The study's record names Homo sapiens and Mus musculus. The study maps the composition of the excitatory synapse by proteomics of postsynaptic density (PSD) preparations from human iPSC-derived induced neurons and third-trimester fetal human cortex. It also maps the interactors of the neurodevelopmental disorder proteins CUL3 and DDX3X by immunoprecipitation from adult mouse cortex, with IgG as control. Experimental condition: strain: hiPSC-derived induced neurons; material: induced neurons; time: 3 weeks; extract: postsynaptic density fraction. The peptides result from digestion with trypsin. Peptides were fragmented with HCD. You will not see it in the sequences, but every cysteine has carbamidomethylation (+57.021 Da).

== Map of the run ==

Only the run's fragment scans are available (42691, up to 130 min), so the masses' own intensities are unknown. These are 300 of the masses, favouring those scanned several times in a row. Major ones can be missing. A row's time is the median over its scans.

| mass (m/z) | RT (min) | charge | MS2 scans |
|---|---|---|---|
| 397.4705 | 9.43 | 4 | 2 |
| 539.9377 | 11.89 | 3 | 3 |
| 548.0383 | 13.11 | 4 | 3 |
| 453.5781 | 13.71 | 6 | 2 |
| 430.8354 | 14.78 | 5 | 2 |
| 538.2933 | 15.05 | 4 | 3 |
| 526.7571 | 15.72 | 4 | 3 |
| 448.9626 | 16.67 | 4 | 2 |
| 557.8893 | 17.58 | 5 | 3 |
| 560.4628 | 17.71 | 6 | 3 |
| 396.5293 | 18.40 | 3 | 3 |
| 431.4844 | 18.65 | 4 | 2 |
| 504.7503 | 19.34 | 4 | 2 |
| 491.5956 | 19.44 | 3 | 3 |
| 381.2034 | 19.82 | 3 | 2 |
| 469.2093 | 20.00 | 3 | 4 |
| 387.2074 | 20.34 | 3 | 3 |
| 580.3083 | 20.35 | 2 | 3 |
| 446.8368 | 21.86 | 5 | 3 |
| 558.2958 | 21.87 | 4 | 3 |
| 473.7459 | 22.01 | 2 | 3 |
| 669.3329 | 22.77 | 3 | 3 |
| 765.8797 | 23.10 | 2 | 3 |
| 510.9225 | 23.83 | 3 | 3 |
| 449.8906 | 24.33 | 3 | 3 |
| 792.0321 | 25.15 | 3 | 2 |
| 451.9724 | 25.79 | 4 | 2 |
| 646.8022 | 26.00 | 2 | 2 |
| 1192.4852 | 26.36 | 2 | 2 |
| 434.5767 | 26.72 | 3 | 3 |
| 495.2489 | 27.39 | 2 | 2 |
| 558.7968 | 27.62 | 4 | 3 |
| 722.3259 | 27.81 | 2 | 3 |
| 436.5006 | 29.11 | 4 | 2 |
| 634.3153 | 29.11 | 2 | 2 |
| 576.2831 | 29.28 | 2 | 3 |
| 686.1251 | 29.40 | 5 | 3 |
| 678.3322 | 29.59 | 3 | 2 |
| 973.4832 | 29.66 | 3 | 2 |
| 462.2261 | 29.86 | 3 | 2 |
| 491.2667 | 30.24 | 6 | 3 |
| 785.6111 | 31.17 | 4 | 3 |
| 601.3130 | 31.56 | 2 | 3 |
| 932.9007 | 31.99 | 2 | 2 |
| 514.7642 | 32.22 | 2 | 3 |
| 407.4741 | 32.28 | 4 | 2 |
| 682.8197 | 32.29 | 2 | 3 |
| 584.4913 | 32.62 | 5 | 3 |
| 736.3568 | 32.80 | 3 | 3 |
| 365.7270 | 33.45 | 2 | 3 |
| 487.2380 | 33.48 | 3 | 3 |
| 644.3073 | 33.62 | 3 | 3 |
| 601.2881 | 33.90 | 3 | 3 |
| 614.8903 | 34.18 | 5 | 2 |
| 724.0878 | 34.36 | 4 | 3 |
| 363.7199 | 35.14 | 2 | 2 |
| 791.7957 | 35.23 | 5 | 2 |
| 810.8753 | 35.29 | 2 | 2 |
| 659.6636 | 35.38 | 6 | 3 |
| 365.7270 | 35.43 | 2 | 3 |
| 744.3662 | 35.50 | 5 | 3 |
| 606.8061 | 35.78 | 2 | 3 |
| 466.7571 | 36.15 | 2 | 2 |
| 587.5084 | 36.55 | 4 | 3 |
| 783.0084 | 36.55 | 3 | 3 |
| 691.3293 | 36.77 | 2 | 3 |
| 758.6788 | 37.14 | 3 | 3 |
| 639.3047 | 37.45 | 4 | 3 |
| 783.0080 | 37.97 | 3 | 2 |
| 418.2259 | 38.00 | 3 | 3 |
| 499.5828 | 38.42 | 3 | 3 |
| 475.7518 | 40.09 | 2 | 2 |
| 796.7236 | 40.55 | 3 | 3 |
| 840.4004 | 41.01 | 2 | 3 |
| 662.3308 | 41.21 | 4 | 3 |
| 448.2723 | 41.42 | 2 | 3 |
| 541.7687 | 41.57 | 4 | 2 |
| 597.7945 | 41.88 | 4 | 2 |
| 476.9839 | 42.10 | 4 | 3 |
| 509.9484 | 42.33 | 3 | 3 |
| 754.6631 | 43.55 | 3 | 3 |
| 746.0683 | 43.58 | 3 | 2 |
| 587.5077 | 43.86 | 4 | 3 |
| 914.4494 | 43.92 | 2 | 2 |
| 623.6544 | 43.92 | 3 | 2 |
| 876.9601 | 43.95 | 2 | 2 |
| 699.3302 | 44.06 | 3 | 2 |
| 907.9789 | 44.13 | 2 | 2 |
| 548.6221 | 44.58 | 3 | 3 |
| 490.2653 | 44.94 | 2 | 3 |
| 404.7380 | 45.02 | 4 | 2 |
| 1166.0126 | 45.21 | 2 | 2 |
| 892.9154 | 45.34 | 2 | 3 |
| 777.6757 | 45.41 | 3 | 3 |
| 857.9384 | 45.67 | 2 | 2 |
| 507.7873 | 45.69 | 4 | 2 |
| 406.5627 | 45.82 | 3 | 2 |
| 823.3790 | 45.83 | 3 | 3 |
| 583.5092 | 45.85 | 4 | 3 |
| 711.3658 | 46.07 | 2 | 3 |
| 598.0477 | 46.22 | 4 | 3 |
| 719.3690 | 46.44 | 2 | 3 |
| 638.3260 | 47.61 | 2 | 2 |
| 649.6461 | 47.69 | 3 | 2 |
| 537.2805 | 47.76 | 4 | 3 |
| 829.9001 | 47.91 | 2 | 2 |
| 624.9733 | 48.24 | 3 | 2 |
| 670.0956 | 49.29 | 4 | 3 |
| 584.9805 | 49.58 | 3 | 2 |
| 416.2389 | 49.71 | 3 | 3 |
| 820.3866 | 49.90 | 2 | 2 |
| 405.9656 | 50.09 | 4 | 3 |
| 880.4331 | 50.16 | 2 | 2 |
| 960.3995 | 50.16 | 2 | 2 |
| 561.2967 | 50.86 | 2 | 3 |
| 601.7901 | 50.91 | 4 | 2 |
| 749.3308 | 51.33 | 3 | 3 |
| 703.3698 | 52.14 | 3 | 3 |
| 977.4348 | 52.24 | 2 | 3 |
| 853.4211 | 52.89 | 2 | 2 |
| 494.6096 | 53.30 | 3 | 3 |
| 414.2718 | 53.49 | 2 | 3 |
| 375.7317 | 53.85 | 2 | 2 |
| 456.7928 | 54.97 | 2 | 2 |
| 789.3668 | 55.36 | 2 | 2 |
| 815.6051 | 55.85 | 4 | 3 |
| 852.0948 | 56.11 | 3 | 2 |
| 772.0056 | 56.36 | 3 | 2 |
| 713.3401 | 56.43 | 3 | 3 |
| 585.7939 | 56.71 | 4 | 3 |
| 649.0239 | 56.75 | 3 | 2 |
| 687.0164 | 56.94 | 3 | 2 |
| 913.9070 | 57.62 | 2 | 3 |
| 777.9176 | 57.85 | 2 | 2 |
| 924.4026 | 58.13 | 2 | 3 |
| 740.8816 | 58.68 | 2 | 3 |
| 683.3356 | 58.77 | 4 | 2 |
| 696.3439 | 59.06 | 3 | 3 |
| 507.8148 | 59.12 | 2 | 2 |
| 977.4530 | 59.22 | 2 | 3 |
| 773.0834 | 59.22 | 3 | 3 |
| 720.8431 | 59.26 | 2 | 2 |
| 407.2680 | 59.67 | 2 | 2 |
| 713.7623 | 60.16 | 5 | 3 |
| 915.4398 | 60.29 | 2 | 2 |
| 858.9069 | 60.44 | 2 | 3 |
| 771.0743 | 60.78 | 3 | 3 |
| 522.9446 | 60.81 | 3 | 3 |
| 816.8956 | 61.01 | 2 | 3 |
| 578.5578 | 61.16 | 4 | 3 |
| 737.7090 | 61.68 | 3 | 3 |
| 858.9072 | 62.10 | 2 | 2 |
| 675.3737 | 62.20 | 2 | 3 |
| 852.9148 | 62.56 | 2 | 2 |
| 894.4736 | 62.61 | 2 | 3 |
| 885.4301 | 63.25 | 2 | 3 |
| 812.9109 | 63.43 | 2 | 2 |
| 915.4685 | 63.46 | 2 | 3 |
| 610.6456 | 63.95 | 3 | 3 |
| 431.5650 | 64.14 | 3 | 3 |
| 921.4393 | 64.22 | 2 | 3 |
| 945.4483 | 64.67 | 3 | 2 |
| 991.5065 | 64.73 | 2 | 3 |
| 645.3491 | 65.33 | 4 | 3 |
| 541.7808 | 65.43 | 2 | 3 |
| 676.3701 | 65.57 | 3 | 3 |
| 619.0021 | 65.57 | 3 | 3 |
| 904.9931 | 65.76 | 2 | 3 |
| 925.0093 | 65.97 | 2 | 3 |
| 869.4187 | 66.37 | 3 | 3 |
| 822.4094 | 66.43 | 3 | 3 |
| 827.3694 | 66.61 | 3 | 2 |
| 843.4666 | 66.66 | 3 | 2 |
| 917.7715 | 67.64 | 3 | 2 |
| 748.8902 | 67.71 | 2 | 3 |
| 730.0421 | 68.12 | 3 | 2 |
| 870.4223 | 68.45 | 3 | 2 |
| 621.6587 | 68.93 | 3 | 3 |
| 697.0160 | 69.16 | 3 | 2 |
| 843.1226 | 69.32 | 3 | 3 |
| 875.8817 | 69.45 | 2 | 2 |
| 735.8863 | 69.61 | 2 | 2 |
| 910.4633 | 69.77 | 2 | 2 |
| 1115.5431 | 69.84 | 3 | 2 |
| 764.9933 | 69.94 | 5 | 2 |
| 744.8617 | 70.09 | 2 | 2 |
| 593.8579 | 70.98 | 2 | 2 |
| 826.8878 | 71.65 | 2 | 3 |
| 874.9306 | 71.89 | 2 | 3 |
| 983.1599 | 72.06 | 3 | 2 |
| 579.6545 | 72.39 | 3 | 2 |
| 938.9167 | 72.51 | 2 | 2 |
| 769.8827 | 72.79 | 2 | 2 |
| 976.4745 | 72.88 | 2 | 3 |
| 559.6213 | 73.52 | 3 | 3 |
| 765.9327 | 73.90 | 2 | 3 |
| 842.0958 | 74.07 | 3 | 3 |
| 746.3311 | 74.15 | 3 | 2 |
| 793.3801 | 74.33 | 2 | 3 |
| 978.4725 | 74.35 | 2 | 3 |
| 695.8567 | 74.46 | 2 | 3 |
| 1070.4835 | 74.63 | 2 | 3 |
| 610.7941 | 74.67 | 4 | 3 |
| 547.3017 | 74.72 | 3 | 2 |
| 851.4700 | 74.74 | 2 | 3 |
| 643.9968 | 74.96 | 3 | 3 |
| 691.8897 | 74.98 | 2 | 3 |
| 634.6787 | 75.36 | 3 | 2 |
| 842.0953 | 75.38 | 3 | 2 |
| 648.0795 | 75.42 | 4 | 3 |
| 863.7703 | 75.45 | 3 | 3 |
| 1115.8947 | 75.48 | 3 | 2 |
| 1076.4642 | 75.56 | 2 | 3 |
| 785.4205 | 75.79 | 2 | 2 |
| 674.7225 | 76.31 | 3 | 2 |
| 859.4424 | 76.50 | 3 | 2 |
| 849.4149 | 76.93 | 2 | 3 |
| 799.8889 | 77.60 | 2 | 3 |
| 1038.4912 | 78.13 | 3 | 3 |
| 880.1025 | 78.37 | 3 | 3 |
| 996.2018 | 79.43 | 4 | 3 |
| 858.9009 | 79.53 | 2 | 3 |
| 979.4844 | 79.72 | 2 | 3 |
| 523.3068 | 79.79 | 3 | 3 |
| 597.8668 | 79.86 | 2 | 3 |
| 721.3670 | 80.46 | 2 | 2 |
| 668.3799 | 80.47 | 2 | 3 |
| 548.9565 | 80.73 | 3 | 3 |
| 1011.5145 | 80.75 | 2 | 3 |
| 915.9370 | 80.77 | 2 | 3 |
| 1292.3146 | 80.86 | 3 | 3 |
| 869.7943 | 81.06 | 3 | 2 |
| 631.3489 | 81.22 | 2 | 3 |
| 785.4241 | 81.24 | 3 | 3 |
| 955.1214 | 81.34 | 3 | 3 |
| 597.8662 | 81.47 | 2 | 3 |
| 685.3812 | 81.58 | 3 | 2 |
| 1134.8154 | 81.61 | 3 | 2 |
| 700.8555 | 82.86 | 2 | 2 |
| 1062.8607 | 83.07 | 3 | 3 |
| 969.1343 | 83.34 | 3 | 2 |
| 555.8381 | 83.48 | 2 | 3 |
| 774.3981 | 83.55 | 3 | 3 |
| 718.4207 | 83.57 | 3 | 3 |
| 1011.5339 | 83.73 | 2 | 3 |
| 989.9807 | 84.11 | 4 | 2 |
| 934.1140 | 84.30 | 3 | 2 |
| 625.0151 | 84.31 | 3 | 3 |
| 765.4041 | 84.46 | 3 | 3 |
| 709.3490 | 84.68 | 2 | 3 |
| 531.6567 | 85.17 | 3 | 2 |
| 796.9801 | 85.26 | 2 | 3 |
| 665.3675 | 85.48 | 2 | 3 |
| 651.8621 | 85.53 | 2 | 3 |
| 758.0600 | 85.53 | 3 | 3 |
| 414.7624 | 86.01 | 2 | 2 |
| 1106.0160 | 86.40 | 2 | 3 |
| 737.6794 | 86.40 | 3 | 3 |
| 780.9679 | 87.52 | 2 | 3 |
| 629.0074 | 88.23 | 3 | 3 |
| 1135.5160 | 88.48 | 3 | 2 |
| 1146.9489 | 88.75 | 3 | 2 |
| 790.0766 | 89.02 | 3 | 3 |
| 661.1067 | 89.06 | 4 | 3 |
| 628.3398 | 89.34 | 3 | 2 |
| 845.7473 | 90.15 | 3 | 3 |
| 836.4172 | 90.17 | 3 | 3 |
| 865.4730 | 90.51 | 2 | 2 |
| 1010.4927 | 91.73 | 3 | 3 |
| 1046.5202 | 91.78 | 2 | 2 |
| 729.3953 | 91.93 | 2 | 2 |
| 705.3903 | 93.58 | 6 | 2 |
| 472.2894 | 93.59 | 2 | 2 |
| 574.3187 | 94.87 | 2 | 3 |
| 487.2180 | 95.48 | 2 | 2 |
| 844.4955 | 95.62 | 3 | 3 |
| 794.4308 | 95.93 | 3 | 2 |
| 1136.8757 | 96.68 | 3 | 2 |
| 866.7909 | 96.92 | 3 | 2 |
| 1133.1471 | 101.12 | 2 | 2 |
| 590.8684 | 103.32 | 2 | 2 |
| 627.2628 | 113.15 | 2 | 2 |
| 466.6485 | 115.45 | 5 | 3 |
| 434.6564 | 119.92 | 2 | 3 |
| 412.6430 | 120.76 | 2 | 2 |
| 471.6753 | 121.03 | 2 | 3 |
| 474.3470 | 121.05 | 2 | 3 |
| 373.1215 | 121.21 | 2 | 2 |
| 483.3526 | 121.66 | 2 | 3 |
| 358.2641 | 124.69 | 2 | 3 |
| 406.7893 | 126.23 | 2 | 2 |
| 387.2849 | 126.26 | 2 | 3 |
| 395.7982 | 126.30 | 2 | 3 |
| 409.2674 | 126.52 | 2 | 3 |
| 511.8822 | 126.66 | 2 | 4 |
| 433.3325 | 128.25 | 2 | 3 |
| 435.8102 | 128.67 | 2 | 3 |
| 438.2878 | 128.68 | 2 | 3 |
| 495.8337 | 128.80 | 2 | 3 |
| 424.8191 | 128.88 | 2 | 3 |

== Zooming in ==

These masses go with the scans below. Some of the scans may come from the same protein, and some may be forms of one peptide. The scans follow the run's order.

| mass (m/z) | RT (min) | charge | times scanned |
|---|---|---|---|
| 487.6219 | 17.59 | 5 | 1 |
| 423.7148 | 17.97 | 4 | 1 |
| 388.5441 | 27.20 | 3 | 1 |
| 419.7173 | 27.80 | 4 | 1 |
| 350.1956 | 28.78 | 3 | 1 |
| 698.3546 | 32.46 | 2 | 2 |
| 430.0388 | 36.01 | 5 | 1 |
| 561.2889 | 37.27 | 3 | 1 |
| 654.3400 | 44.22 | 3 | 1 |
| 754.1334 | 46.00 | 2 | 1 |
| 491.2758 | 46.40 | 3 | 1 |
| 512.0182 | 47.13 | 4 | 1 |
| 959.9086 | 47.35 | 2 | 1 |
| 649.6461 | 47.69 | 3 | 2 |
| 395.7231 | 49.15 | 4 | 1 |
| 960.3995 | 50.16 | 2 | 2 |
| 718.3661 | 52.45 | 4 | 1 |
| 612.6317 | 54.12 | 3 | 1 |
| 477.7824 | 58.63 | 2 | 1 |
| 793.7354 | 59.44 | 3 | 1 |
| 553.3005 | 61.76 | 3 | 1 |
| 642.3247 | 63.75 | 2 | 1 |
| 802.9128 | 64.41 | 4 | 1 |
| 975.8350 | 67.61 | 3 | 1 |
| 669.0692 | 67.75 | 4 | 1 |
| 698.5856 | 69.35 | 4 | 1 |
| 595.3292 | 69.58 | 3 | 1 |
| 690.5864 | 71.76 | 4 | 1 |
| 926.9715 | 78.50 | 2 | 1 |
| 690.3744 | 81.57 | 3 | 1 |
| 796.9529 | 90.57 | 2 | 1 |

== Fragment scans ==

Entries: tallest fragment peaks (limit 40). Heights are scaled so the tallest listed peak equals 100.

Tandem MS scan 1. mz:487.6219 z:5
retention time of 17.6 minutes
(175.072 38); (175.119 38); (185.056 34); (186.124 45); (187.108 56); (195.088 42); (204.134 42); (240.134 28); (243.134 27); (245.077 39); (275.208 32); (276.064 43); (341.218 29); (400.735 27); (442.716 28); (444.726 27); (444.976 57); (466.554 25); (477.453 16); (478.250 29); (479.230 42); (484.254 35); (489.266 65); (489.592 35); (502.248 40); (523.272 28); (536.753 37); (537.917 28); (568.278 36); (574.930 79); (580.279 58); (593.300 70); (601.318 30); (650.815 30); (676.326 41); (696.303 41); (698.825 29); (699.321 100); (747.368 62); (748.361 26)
Proposed sequence: GHVAHLEDDEGDDDESKHSTLK
Confidence: 60%
Other possibilities: something else (confidence 40%)
Protein: Mitogen-activated protein kinase kinase kinase kinase 3 (MAP4K3, Q8IVH8), if the peptide is right
Explained peaks: 195.088 (b2), 400.735 (y7²⁺), 502.248 (b5), 580.279 (y10²⁺)

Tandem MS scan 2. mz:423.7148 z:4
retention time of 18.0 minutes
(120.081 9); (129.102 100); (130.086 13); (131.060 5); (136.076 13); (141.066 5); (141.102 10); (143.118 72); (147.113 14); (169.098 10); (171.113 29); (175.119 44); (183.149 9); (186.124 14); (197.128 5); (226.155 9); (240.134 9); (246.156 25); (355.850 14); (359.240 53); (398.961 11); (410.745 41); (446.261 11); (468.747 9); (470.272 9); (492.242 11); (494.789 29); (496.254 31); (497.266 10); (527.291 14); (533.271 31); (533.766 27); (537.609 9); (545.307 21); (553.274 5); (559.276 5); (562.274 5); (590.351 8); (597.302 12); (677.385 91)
Proposed sequence: QLRDTKEEM[Oxidation]GELAR
Confidence: 90%
Other possibilities: n/a
Protein: Unconventional myosin-XVIIIa (MYO18A, Q92614)
Explained peaks: 175.119 (y1), 246.156 (y2), 359.240 (y3), 470.272 (y4-H2O), 492.242 (b8-NH3²⁺), 496.254 (b4-NH3), 527.291 (y5-H2O), 545.307 (y5), 597.302 (b5-NH3)

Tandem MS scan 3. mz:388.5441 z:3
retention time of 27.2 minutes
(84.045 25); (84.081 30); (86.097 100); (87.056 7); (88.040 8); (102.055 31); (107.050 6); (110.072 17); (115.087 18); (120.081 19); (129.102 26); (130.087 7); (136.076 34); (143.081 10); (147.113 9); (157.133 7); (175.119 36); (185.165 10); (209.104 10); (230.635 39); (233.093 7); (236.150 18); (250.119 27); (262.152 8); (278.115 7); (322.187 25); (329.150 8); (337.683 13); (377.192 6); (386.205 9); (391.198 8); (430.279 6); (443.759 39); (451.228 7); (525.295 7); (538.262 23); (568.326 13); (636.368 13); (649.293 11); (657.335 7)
Proposed sequence: NYIVVDERR
Confidence: 99%
Other possibilities: n/a
Protein: Unconventional myosin-XVIIIa (MYO18A, Q92614)
Explained peaks: 84.045 (imm E-H2O), 86.097 (imm L/I), 87.056 (a1), 88.040 (imm D), 102.055 (imm E), 136.076 (imm Y), 175.119 (y1), 230.635 (y3²⁺), 250.119 (a2), 278.115 (b2), 337.683 (y5²⁺), 391.198 (b3), 443.759 (y7²⁺), 525.295 (y8²⁺), 657.335 (y5-NH3)

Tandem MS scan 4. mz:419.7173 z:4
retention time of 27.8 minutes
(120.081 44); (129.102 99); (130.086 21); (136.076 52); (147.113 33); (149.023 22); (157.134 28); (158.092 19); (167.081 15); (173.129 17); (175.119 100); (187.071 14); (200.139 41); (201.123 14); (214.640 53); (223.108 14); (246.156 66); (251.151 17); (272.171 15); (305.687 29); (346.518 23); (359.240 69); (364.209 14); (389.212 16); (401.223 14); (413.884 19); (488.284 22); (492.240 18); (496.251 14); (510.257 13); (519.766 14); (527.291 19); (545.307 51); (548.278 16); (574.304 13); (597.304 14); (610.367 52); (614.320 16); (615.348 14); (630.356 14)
Against scan 2, this peptide measures about 15.99 Da lighter. Recurring here: that scan's y1, y2, y3 and y5.
Proposed sequence: QLRDTKEEMGELAR
Confidence: 90%
Other possibilities: n/a
Protein: Unconventional myosin-XVIIIa (MYO18A, Q92614)
Explained peaks: 158.092 (y1-NH3), 175.119 (y1), 246.156 (y2), 359.240 (y3), 488.284 (y4), 492.240 (b8-NH3²⁺), 496.251 (b4-NH3), 527.291 (y5-H2O), 545.307 (y5), 597.304 (b5-NH3), 614.320 (b5)

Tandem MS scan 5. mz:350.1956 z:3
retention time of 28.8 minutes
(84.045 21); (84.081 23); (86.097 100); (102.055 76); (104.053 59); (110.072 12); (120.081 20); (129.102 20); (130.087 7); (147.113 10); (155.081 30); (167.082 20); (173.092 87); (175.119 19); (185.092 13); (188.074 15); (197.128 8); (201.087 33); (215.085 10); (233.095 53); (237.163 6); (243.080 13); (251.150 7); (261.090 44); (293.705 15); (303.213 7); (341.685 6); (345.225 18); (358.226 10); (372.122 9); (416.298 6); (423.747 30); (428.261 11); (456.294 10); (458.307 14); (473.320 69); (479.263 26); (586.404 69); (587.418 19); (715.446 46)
Proposed sequence: SSLGKYPLPS
Confidence: 60%
Other possibilities: something else (confidence 40%)
Protein: Isoform 5 of Large ribosomal subunit protein mL43 (MRPL43, Q8N983-6), if the peptide is right
Explained peaks: 84.081 (imm K-NH3), 86.097 (imm L/I), 185.092 (y2-H2O), 423.747 (b8²⁺)

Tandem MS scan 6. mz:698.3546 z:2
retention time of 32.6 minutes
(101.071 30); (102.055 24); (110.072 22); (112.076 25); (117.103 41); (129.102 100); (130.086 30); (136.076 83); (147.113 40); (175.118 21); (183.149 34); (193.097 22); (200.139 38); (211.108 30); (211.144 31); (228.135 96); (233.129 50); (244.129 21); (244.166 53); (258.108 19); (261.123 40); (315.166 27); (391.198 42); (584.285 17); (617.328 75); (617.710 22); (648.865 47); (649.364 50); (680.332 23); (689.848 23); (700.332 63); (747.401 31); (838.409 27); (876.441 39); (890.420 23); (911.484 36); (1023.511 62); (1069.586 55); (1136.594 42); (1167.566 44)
Proposed sequence: NIQEPEAPTATPK
Confidence: 80%
Other possibilities: something else (confidence 20%)
Protein: Kinesin-like protein KIF26B (KIF26B, Q2KJY2), if the peptide is right
Explained peaks: 101.071 (imm Q), 102.055 (imm E), 129.102 (y1-H2O), 130.086 (y1-NH3), 147.113 (y1), 200.139 (a2), 211.108 (b2-NH3), 228.135 (b2), 244.166 (y2), 689.848 (parent-NH3²⁺), 911.484 (y9), 1023.511 (y10-NH3)

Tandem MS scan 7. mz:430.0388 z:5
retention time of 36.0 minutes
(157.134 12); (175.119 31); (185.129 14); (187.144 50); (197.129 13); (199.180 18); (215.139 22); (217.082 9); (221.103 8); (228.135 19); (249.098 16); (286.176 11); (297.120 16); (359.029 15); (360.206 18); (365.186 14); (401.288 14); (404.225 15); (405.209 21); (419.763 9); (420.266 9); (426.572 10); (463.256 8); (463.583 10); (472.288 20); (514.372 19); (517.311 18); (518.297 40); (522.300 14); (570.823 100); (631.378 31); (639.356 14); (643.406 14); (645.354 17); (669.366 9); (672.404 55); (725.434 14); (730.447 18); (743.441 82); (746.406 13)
Proposed sequence: TLEGQLVQHPGPGIPRPGHR
Confidence: 90%
Other possibilities: n/a
Protein: Unconventional myosin-XVIIIa (MYO18A, Q92614)
Explained peaks: 175.119 (y1), 187.144 (a2), 197.129 (b2-H2O), 215.139 (b2), 360.206 (y6²⁺), 426.572 (y12³⁺), 522.300 (y10²⁺), 570.823 (y11²⁺), 639.356 (y12²⁺)

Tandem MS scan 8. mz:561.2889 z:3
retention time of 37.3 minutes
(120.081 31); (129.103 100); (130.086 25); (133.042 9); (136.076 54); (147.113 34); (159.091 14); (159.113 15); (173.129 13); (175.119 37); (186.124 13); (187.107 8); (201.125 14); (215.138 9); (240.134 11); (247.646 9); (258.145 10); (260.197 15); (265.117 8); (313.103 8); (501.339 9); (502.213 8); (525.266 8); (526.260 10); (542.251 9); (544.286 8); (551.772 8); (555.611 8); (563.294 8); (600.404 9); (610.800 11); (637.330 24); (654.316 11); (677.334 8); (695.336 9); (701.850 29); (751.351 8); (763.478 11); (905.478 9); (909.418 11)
Proposed sequence: KEEDCKEYVAAVLK
Confidence: 99%
Other possibilities: n/a
Protein: Vacuolar protein sorting-associated protein 11 homolog (VPS11, Q9H270)
Explained peaks: 129.103 (y1-H2O), 130.086 (y1-NH3), 133.042 (imm C(cam)), 136.076 (imm Y), 147.113 (y1), 240.134 (b2-H2O), 258.145 (b2), 260.197 (y2), 501.339 (y5), 502.213 (b4), 555.611 (parent-NH3³⁺), 600.404 (y6), 763.478 (y7)

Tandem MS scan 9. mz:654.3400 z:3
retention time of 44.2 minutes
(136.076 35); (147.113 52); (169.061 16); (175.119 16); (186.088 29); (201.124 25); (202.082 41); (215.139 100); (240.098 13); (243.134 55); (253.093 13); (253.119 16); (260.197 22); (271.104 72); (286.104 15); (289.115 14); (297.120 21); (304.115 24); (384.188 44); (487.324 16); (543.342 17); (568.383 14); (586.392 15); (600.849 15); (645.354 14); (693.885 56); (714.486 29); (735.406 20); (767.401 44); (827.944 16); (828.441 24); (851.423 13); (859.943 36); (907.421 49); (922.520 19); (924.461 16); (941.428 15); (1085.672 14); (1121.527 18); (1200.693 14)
Proposed sequence: LEGQM[Oxidation]GEDGNSIKVNLIK
Confidence: 99%
Other possibilities: n/a
Protein: Neural cell adhesion molecule 1 (NCAM1, P13591)
Explained peaks: 147.113 (y1), 186.088 (internal GQ), 201.124 (internal SI), 202.082 (internal NS), 215.139 (a2), 243.134 (b2), 260.197 (y2), 487.324 (y4), 543.342 (y10²⁺), 586.392 (y5), 600.849 (y11²⁺), 693.885 (y13²⁺), 714.486 (y6), 735.406 (y14-CH4SO²⁺), 767.401 (y14²⁺), 827.944 (y16-CH4SO²⁺), 828.441 (y16-CH4SO²⁺ M+1), 859.943 (y16²⁺), 924.461 (y17²⁺), 1085.672 (y10), 1200.693 (y11)

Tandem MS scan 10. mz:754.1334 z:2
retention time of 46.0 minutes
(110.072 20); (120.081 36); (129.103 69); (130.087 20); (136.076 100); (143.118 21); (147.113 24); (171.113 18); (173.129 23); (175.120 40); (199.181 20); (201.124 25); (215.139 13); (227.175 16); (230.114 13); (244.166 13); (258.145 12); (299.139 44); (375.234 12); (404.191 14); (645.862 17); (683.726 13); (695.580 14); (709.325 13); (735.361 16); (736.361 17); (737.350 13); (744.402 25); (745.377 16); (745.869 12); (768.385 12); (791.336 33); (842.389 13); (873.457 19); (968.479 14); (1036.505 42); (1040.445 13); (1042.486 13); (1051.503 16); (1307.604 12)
Proposed sequence: unknown

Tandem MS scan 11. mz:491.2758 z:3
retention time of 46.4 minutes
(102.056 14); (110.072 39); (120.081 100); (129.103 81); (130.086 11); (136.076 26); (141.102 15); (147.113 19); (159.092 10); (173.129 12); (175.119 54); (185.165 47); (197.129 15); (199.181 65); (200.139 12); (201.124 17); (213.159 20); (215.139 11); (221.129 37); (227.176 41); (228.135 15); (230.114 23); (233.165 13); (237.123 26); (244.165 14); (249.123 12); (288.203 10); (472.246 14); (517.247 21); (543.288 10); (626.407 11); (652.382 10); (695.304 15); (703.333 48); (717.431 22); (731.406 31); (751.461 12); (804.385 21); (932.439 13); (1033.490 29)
Proposed sequence: ILIVTQTPHYMR
Confidence: 99%
Other possibilities: n/a
Protein: La-related protein 1 (LARP1, Q6PKG0)
Explained peaks: 110.072 (imm H), 136.076 (imm Y), 175.119 (y1), 199.181 (a2), 227.176 (b2), 517.247 (y8²⁺), 703.333 (y5), 751.461 (b7-H2O), 804.385 (y6), 932.439 (y7), 1033.490 (y8)

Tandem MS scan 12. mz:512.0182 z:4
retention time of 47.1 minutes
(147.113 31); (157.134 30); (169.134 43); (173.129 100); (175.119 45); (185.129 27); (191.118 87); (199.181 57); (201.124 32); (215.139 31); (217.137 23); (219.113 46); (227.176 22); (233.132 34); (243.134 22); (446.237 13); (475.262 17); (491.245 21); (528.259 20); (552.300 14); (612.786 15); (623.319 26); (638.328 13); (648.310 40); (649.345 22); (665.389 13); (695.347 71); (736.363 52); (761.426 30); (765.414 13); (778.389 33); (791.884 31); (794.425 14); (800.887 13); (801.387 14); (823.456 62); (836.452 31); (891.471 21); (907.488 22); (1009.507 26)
Proposed sequence: AFLIEPEHVNTVGYGKDR
Confidence: 99%
Other possibilities: n/a
Protein: Deubiquitinating protein VCPIP1 (VCPIP1, Q96JH7)
Explained peaks: 175.119 (y1), 191.118 (a2), 219.113 (b2), 475.262 (y4), 491.245 (y13³⁺), 623.319 (y11²⁺), 638.328 (y5), 695.347 (y6), 736.363 (y13²⁺), 791.884 (y14-H2O²⁺), 794.425 (y7), 800.887 (y14²⁺), 801.387 (y14²⁺ M+1), 1009.507 (y9)

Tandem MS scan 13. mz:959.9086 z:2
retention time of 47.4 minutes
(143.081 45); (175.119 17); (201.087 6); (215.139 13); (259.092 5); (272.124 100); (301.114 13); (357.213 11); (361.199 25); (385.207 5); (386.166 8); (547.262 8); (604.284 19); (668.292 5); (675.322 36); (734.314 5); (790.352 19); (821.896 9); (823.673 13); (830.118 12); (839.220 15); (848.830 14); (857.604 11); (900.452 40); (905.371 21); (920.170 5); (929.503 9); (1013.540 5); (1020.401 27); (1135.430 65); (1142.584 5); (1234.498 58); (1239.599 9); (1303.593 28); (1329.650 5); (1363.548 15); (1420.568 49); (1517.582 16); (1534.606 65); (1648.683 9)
Proposed sequence: AAEINGEVDDDDAGGEWR
Confidence: 99%
Other possibilities: n/a
Protein: Unconventional myosin-XVIIIa (MYO18A, Q92614)
Explained peaks: 143.081 (b2), 175.119 (y1), 201.087 (internal AE), 272.124 (b3), 301.114 (internal NGE), 357.213 (a4), 361.199 (y2), 385.207 (b4), 547.262 (y4), 604.284 (y5), 668.292 (b7-NH3), 675.322 (y6), 790.352 (y7), 905.371 (y8), 1020.401 (y9), 1135.430 (y10), 1234.498 (y11), 1363.548 (y12), 1420.568 (y13), 1517.582 (y14-NH3), 1534.606 (y14)

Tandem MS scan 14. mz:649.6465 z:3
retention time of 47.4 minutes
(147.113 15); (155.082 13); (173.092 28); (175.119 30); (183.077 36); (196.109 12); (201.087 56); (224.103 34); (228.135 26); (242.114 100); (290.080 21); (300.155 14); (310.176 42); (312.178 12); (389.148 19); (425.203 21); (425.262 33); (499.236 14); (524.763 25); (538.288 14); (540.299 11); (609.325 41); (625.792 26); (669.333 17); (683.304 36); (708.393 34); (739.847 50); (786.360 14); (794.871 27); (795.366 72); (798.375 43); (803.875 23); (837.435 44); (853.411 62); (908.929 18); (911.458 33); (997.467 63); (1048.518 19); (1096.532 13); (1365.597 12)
Proposed sequence: [Acetyl]-QAVDNLTSAPGNTSLCTR
Confidence: 50%
Other possibilities: something else (confidence 50%)
Protein: P2Y purinoceptor 12 (P2RY12, Q9H244), if the peptide is right
Explained peaks: 175.119 (y1), 224.103 (b2-H2O), 242.114 (b2), 794.871 (y15-H2O²⁺), 795.366 (y15-NH3²⁺), 803.875 (y15²⁺), 853.411 (y16²⁺), 1096.532 (b11)
Looks chimeric with: EAVCEVALDYK/2 at m/z 648.81, with 147.113 (y1), 201.087 (b2), 300.155 (b3), 310.176 (y2), 425.203 (y3), 538.288 (y4), 609.325 (y5), 708.393 (y6), 837.435 (y7), 997.467 (y8)

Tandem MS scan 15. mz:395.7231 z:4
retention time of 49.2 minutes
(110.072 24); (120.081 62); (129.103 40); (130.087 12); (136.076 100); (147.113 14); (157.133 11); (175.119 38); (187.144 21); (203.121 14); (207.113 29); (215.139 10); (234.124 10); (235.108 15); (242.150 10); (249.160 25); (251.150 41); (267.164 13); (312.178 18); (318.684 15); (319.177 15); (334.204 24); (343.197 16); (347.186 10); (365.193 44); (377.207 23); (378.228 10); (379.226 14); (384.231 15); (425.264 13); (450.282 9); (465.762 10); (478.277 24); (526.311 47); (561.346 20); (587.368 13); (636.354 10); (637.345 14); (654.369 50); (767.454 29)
Proposed sequence: IHNLTAYLQTLHR
Confidence: 99%
Other possibilities: n/a
Protein: Vacuolar protein sorting-associated protein 11 homolog (VPS11, Q9H270)
Explained peaks: 110.072 (imm H), 136.076 (imm Y), 175.119 (y1), 187.144 (internal LT-CO), 207.113 (internal AY-CO), 215.139 (internal LT), 235.108 (internal AY), 242.150 (internal LQ), 251.150 (b2), 312.178 (y2), 318.684 (y5-H2O²⁺), 319.177 (y5-NH3²⁺), 343.197 (internal LQT), 347.186 (b3-H2O), 365.193 (b3), 384.231 (y6²⁺), 425.264 (y3), 450.282 (a4), 465.762 (y7²⁺), 478.277 (b4), 526.311 (y4), 636.354 (y5-H2O), 637.345 (y5-NH3), 654.369 (y5), 767.454 (y6)

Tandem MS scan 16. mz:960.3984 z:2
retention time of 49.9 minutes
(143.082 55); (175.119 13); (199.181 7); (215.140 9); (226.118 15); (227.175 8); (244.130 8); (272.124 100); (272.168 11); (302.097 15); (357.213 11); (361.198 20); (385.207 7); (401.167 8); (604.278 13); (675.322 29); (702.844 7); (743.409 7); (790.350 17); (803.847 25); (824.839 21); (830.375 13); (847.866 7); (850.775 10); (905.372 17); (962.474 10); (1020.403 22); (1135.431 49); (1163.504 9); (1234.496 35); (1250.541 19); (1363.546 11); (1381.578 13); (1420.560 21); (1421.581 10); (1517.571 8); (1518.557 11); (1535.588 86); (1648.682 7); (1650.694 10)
Relative to scan 13, the neutral mass is about 0.98 Da heavier. The peaks in common include that scan's y6, y7, y8, y9, y10, y11, y12 and y13. Shifted by that mass: that scan's y14 to 1535.588.
Proposed sequence: AAEIN[Deamidated]GEVDDDDAGGEWR
Confidence: 99%
Other possibilities: n/a
Protein: Unconventional myosin-XVIIIa (MYO18A, Q92614)
Explained peaks: 143.082 (b2), 175.119 (y1), 244.130 (a3), 272.124 (b3), 302.097 (internal N[Deamidated]GE), 357.213 (a4), 361.198 (y2), 385.207 (b4), 401.167 (internal N[Deamidated]GEV), 604.278 (y5), 675.322 (y6), 790.350 (y7), 824.839 (y15²⁺), 905.372 (y8), 1020.403 (y9), 1135.431 (y10), 1234.496 (y11), 1363.546 (y12), 1420.560 (y13), 1517.571 (y14-H2O), 1518.557 (y14-NH3), 1535.588 (y14), 1648.682 (y15)

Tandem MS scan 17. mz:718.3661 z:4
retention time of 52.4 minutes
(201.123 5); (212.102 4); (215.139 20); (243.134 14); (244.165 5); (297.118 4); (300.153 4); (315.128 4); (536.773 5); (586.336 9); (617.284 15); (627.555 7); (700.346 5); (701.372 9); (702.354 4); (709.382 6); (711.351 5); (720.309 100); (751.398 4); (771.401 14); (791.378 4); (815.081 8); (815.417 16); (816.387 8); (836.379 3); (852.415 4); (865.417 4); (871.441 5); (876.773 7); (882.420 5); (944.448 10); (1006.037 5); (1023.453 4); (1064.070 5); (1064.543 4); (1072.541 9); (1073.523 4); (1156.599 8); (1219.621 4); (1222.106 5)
Proposed sequence: LEGQMGEDGNSIKVNLIKQDDGGSPIR
Confidence: 90%
Other possibilities: n/a
Protein: Neural cell adhesion molecule 1 (NCAM1, P13591)
Explained peaks: 215.139 (a2), 243.134 (b2), 297.118 (internal EGQ-H2O), 300.153 (b3), 315.128 (internal EGQ), 536.773 (y10²⁺), 586.336 (y6), 709.382 (y20³⁺), 771.401 (y22³⁺), 815.081 (y23³⁺), 815.417 (y23³⁺ M+1), 816.387 (y8), 876.773 (y25³⁺), 944.448 (y9), 1072.541 (y10), 1156.599 (y22²⁺), 1222.106 (y23²⁺)

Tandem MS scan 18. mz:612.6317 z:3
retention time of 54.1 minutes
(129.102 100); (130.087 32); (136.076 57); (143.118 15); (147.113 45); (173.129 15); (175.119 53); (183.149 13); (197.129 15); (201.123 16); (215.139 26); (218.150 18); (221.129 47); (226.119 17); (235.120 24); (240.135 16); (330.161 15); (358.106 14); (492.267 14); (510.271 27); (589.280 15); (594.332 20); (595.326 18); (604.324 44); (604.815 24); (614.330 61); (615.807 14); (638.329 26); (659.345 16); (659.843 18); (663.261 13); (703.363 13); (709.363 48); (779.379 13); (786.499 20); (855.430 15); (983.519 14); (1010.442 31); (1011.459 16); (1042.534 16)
Proposed sequence: EDMAPHIYAVAQTAYR
Confidence: 90%
Other possibilities: n/a
Protein: Unconventional myosin-XVIIIa (MYO18A, Q92614)
Explained peaks: 136.076 (imm Y), 175.119 (y1), 358.106 (b3-H2O), 510.271 (y4), 638.329 (y5), 663.261 (b6-H2O), 709.363 (y6), 1010.442 (b9-H2O), 1042.534 (y9)

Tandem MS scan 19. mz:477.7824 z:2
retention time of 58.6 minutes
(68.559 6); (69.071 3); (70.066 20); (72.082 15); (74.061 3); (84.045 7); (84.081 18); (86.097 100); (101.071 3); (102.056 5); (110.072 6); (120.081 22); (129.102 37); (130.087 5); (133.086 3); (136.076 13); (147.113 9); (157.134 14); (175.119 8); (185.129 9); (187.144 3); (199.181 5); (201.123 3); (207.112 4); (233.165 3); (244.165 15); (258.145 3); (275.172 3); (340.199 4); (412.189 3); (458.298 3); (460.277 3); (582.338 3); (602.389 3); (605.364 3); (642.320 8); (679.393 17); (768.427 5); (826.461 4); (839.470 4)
Proposed sequence: KFPFFLR
Confidence: 95%
Other possibilities: n/a
Protein: Dedicator of cytokinesis protein 3 (DOCK3, Q8IZD9) (or a close relative)
Explained peaks: 70.066 (imm P), 84.081 (imm K-NH3), 86.097 (imm L/I), 120.081 (imm F), 175.119 (y1), 340.199 (y5²⁺), 582.338 (y4), 679.393 (y5), 826.461 (y6)

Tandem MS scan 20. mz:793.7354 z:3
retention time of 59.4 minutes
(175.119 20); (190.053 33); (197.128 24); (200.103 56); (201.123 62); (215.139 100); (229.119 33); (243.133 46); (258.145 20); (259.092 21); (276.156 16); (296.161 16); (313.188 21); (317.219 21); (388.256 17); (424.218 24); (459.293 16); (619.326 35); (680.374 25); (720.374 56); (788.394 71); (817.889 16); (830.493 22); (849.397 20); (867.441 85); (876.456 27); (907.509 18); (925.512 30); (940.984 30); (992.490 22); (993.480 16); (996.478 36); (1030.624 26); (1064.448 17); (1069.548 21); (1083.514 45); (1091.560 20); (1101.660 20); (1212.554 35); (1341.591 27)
Proposed sequence: EIAQLKNQLEESEFTCAAAVK
Confidence: 99%
Other possibilities: n/a
Protein: Unconventional myosin-XVIIIa (MYO18A, Q92614)
Explained peaks: 200.103 (internal AQ), 215.139 (a2), 243.133 (b2), 259.092 (internal EE), 296.161 (b3-H2O), 313.188 (internal IAQ), 317.219 (y3), 388.256 (y4), 424.218 (b4-H2O), 459.293 (y5), 619.326 (y6), 720.374 (y7), 867.441 (y8), 907.509 (b8-H2O), 925.512 (b8), 996.478 (y9), 1083.514 (y10), 1212.554 (y11), 1341.591 (y12)

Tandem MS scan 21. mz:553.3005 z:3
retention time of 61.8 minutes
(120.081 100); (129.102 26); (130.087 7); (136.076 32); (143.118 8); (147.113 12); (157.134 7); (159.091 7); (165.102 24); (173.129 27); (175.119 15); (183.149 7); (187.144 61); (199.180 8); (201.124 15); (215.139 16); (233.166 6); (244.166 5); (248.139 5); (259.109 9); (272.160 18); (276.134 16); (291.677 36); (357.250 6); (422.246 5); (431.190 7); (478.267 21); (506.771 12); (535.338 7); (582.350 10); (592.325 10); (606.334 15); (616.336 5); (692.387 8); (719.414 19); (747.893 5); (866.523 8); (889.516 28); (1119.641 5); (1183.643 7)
Proposed sequence: QFSALVPAFDPRPGR
Confidence: 90%
Other possibilities: n/a
Protein: E3 ubiquitin-protein ligase HECTD1 (HECTD1, Q9ULT8)
Explained peaks: 120.081 (imm F), 165.102 (y3²⁺), 175.119 (y1), 248.139 (a2), 259.109 (b2-NH3), 272.160 (internal SAL), 276.134 (b2), 291.677 (y5²⁺), 431.190 (internal PAFD), 506.771 (y9²⁺), 582.350 (y5)

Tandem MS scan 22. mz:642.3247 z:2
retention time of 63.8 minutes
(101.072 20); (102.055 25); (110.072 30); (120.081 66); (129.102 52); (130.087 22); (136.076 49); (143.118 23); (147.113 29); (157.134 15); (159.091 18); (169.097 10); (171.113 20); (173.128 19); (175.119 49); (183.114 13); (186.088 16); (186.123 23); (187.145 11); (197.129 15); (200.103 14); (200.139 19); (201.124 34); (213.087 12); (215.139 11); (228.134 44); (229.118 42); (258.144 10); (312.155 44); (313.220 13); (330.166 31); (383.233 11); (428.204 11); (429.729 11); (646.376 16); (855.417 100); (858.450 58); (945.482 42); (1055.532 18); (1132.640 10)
Proposed sequence: VETVPYLFCR
Confidence: 90%
Other possibilities: n/a
Protein: Astrotactin-2 (ASTN2, O75129)
Explained peaks: 102.055 (imm E), 120.081 (imm F), 136.076 (imm Y), 175.119 (y1), 197.129 (internal VP), 201.124 (a2), 229.118 (b2), 312.155 (b3-H2O), 330.166 (b3), 855.417 (y6), 1055.532 (y8)

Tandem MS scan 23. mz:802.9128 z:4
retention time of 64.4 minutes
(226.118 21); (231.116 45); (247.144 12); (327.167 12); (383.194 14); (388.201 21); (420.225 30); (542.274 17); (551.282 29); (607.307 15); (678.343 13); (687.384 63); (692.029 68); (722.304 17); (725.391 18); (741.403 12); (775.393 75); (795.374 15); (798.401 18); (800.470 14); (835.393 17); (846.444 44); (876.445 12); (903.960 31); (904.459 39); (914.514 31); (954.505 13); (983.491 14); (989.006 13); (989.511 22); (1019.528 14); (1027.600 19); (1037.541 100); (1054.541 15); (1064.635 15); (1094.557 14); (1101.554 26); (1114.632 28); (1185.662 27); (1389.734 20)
Proposed sequence: FVFFDKELVKEPLSNDGAAPGATPASGSAASK
Confidence: 60%
Other possibilities: something else (confidence 40%)
Protein: Vacuolar protein sorting-associated protein 11 homolog (VPS11, Q9H270), if the peptide is right
Explained peaks: 226.118 (internal APG), 247.144 (b2), 327.167 (internal PGAT), 388.201 (y9²⁺), 542.274 (y13-H2O²⁺), 551.282 (y13²⁺), 607.307 (y7), 678.343 (y8), 775.393 (y9), 798.401 (parent-H2O⁴⁺), 876.445 (y10), 1054.541 (b19²⁺), 1094.557 (b20-NH3²⁺), 1101.554 (y13)

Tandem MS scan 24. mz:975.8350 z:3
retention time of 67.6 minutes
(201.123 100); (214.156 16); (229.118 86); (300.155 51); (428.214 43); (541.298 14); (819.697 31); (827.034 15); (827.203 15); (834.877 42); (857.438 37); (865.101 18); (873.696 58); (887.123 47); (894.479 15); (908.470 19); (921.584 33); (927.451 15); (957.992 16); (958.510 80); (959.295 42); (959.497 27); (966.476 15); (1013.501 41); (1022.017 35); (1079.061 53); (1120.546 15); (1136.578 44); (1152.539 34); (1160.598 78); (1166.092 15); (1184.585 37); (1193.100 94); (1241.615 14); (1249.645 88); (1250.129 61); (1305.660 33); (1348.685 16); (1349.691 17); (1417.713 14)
Proposed sequence: DLAQINDLQAQLEEANKEKQELQEK
Confidence: 90%
Other possibilities: n/a
Protein: Unconventional myosin-XVIIIa (MYO18A, Q92614)
Explained peaks: 201.123 (a2), 229.118 (b2), 300.155 (b3), 428.214 (b4), 541.298 (b5), 957.992 (y16²⁺), 1013.501 (y17-NH3²⁺), 1022.017 (y17²⁺), 1184.585 (y20-NH3²⁺), 1193.100 (y20²⁺), 1249.645 (y21²⁺)

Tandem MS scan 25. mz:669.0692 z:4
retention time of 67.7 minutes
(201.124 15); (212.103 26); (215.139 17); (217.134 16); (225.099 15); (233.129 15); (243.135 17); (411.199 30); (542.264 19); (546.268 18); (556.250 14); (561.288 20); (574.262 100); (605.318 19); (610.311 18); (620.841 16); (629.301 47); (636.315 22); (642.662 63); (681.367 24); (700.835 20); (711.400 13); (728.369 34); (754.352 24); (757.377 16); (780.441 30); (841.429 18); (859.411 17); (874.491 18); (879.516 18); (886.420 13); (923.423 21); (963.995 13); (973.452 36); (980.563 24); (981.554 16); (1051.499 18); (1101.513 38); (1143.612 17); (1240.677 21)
Proposed sequence: unidentified
Seems to contain ions of: PPYTVVYFPVR/2 at m/z 669.37, with 681.367 (y5), 780.441 (y6), 980.563 (y8), 1143.612 (y9), 1240.677 (y10)

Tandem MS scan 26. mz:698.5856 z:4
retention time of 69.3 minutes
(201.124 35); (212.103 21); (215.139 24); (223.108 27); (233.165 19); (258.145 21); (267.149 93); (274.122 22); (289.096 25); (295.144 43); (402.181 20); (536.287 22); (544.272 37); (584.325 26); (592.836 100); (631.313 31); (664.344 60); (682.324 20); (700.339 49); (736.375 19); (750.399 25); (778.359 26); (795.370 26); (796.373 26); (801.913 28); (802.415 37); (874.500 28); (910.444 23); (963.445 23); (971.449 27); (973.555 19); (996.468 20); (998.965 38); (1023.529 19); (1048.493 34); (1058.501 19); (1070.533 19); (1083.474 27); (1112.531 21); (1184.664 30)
Proposed sequence: FFLCQVAGDAKDKDISW[Dioxidation]FSPNGEK
Confidence: 40%
Other possibilities: something else (confidence 60%)
Protein: Neural cell adhesion molecule 1 (NCAM1, P13591), if the peptide is right
Explained peaks: 258.145 (y2-H2O), 267.149 (a2), 295.144 (b2), 402.181 (internal LCQ), 544.272 (y5), 631.313 (y6), 963.445 (y17²⁺), 998.965 (y18²⁺), 1048.493 (y19²⁺), 1083.474 (y9), 1112.531 (y20²⁺)

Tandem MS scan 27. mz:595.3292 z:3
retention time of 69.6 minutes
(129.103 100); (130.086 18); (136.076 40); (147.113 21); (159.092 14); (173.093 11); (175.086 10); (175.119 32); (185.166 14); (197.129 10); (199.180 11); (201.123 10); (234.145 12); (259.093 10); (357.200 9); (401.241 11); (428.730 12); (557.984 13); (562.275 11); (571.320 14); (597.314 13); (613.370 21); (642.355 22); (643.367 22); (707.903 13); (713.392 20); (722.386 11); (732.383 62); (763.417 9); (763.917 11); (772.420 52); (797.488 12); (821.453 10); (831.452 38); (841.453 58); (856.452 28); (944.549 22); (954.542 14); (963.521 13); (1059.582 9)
Proposed sequence: AAATKLSEAVGAALQEPR as its M+1 isotope
Confidence: 85%
Other possibilities: something else (confidence 15%)
Protein: Vesicular acetylcholine transporter (SLC18A3, Q16572)
Explained peaks: 175.119 (y1), 357.200 (y6²⁺), 571.320 (b13²⁺), 642.355 (y5), 643.367 (b7), 713.392 (y6), 772.420 (b8), 841.453 (y8)

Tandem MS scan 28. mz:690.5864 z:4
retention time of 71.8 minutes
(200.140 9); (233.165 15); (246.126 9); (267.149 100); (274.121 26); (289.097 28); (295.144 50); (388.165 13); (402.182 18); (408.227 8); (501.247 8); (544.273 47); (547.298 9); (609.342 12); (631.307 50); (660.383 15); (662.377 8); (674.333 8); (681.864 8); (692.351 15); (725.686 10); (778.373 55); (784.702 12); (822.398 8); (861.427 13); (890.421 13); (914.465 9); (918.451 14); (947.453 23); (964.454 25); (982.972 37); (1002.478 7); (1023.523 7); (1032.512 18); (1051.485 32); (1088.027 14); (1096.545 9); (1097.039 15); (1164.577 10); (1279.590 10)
Proposed sequence: FFLCQVAGDAKDKDISWFSPNGEK
Confidence: 99%
Other possibilities: n/a
Protein: Neural cell adhesion molecule 1 (NCAM1, P13591)
Explained peaks: 200.140 (internal AK), 246.126 (internal LC-CO), 267.149 (a2), 274.121 (internal LC), 289.097 (internal CQ), 295.144 (b2), 388.165 (internal CQV), 402.182 (internal LCQ), 408.227 (b3), 501.247 (internal LCQV), 544.273 (y5), 631.307 (y6), 778.373 (y7), 784.702 (y21³⁺), 822.398 (y22³⁺), 861.427 (y15²⁺), 947.453 (y17²⁺), 964.454 (y8), 982.972 (y18²⁺), 1032.512 (y19²⁺), 1051.485 (y9), 1088.027 (y20-NH3²⁺), 1096.545 (y20²⁺), 1097.039 (y20²⁺ M+1), 1164.577 (y10), 1279.590 (y11)

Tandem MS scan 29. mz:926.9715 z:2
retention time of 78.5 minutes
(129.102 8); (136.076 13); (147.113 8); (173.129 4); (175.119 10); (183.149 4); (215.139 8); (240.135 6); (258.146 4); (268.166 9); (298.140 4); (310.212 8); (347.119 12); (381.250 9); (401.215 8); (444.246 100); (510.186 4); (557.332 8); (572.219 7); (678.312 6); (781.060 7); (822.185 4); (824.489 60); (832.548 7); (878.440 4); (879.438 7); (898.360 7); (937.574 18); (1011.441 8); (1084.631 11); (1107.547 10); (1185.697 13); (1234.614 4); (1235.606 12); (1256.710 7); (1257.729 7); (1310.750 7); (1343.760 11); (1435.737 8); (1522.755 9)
Proposed sequence: SSGDYSATFLPGLIPAEK
Confidence: 99%
Other possibilities: n/a
Protein: Deubiquitinating protein VCPIP1 (VCPIP1, Q96JH7)
Explained peaks: 129.102 (y1-H2O), 136.076 (imm Y), 147.113 (y1), 258.146 (y2-H2O), 268.166 (internal LPG), 298.140 (internal PAE), 347.119 (b4), 381.250 (internal LPGL), 444.246 (y4), 510.186 (b5), 557.332 (y5), 824.489 (y8), 898.360 (b9-H2O), 937.574 (y9), 1011.441 (b10-H2O), 1084.631 (y10), 1185.697 (y11), 1256.710 (y12), 1343.760 (y13)

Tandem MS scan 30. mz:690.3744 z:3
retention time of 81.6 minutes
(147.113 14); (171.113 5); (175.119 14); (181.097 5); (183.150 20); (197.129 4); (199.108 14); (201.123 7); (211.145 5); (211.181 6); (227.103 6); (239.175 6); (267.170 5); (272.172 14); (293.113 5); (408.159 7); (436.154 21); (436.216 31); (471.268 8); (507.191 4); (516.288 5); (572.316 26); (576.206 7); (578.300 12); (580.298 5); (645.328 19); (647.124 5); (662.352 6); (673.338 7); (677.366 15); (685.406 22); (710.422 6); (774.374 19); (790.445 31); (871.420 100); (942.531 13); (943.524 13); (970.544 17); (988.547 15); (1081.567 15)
Proposed sequence: LPAYFVVPTPLPEENVQR
Confidence: 90%
Other possibilities: n/a
Protein: Myotubularin-related protein 12 (MTMR12, Q9C0I1)
Explained peaks: 171.113 (internal PT-CO), 175.119 (y1), 181.097 (internal PT-H2O), 183.150 (a2), 197.129 (internal VP), 199.108 (internal PT), 211.145 (b2), 227.103 (internal PE), 436.216 (y7²⁺), 516.288 (y4), 578.300 (internal PAYFV), 645.328 (y5), 677.366 (internal PAYFVV), 774.374 (y6), 790.445 (b7), 871.420 (y7), 970.544 (b9-H2O), 988.547 (b9), 1081.567 (y9)

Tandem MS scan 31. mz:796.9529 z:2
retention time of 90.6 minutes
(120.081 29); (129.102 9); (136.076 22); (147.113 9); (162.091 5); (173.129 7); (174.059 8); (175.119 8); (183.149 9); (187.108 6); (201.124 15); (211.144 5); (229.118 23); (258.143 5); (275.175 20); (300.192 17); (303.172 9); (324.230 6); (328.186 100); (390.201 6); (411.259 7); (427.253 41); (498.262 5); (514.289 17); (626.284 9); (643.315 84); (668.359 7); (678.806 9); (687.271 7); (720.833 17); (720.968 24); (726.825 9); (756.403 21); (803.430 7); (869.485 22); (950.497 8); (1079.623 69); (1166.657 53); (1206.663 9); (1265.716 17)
Proposed sequence: [Formyl]-SIVVSPILIPENQR
Confidence: 85%
Other possibilities: something else (confidence 15%)
Protein: Cadherin-13 (CDH13, P55290)
Explained peaks: 175.119 (y1), 183.149 (internal PI-CO), 187.108 (internal VS), 201.124 (a2), 211.144 (internal PI), 229.118 (b2), 300.192 (a3), 303.172 (y2), 324.230 (internal PIL), 328.186 (b3), 411.259 (internal SPIL), 427.253 (b4), 514.289 (b5), 626.284 (y5-NH3), 643.315 (y5), 756.403 (y6), 869.485 (y7), 1079.623 (y9), 1166.657 (y10), 1265.716 (y11)

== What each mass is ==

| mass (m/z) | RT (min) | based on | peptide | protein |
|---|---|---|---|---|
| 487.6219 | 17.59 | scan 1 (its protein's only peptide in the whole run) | GHVAHLEDDEGDDDESKHSTLK (uncertain) | MAP4K3, if the peptide is right (rests on one peptide) |
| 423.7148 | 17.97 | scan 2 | QLRDTKEEM[Oxidation]GELAR | MYO18A |
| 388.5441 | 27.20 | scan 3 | NYIVVDERR | MYO18A |
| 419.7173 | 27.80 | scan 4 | QLRDTKEEMGELAR | MYO18A |
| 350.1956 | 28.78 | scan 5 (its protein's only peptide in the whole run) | SSLGKYPLPS (uncertain) | MRPL43, if the peptide is right (rests on one peptide) |
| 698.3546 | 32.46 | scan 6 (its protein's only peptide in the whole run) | NIQEPEAPTATPK (uncertain) | KIF26B, if the peptide is right (rests on one peptide) |
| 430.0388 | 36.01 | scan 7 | TLEGQLVQHPGPGIPRPGHR | MYO18A |
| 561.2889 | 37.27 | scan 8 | KEEDCKEYVAAVLK | VPS11 |
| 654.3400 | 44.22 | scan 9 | LEGQM[Oxidation]GEDGNSIKVNLIK | NCAM1 |
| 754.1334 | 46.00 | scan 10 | unlabelled | - |
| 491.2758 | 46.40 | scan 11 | ILIVTQTPHYMR | LARP1 |
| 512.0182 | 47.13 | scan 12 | AFLIEPEHVNTVGYGKDR | VCPIP1 |
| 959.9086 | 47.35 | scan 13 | AAEINGEVDDDDAGGEWR | MYO18A |
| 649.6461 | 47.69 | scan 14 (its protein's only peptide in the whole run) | [Acetyl]-QAVDNLTSAPGNTSLCTR (only a guess) | P2RY12, if the peptide is right (rests on one peptide) |
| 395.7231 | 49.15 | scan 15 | IHNLTAYLQTLHR | VPS11 |
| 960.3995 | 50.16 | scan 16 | AAEIN[Deamidated]GEVDDDDAGGEWR | MYO18A |
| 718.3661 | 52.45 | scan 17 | LEGQMGEDGNSIKVNLIKQDDGGSPIR | NCAM1 |
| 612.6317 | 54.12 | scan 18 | EDMAPHIYAVAQTAYR | MYO18A |
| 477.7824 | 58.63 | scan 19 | KFPFFLR | DOCK3 (or a close relative) |
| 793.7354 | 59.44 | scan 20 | EIAQLKNQLEESEFTCAAAVK | MYO18A |
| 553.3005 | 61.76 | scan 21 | QFSALVPAFDPRPGR | HECTD1 |
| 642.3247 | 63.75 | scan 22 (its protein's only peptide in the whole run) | VETVPYLFCR | ASTN2 (rests on one peptide) |
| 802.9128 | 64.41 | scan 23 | FVFFDKELVKEPLSNDGAAPGATPASGSAASK (uncertain) | VPS11, if the peptide is right |
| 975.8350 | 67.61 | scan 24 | DLAQINDLQAQLEEANKEKQELQEK | MYO18A |
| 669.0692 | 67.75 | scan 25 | unlabelled | - |
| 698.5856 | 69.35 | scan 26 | FFLCQVAGDAKDKDISW[Dioxidation]FSPNGEK (only a guess) | NCAM1, if the peptide is right |
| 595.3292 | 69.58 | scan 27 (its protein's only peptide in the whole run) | AAATKLSEAVGAALQEPR as its M+1 isotope | SLC18A3 (rests on one peptide) |
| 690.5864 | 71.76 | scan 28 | FFLCQVAGDAKDKDISWFSPNGEK | NCAM1 |
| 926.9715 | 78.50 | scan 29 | SSGDYSATFLPGLIPAEK | VCPIP1 |
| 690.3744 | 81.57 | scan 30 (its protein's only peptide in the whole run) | LPAYFVVPTPLPEENVQR | MTMR12 (rests on one peptide) |
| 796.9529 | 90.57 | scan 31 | [Formyl]-SIVVSPILIPENQR | CDH13 |

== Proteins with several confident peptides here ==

- Scans 2, 3, 4, 7, 13, 16, 18, 20 and 24: 7 peptides of Unconventional myosin-XVIIIa (MYO18A, Q92614). These scans cover residues 171-190, 468-483, 1139-1147, 1355-1372, 1684-1704, 1772-1796 and 1879-1892 of its 2054 residues.
- Scans 8 and 15: 2 peptides of Vacuolar protein sorting-associated protein 11 homolog (VPS11, Q9H270). These scans cover residues 433-445 and 730-743 of its 941 residues. Scan 23 may belong here too.
- Scans 9, 17 and 28: 3 peptides of Neural cell adhesion molecule 1 (NCAM1, P13591). These scans cover residues 38-61 and 617-643 of its 858 residues. Scan 26 may belong here too.
- Scans 12 and 29: 2 peptides of Deubiquitinating protein VCPIP1 (VCPIP1, Q96JH7). These scans cover residues 167-184 and 314-331 of its 1222 residues.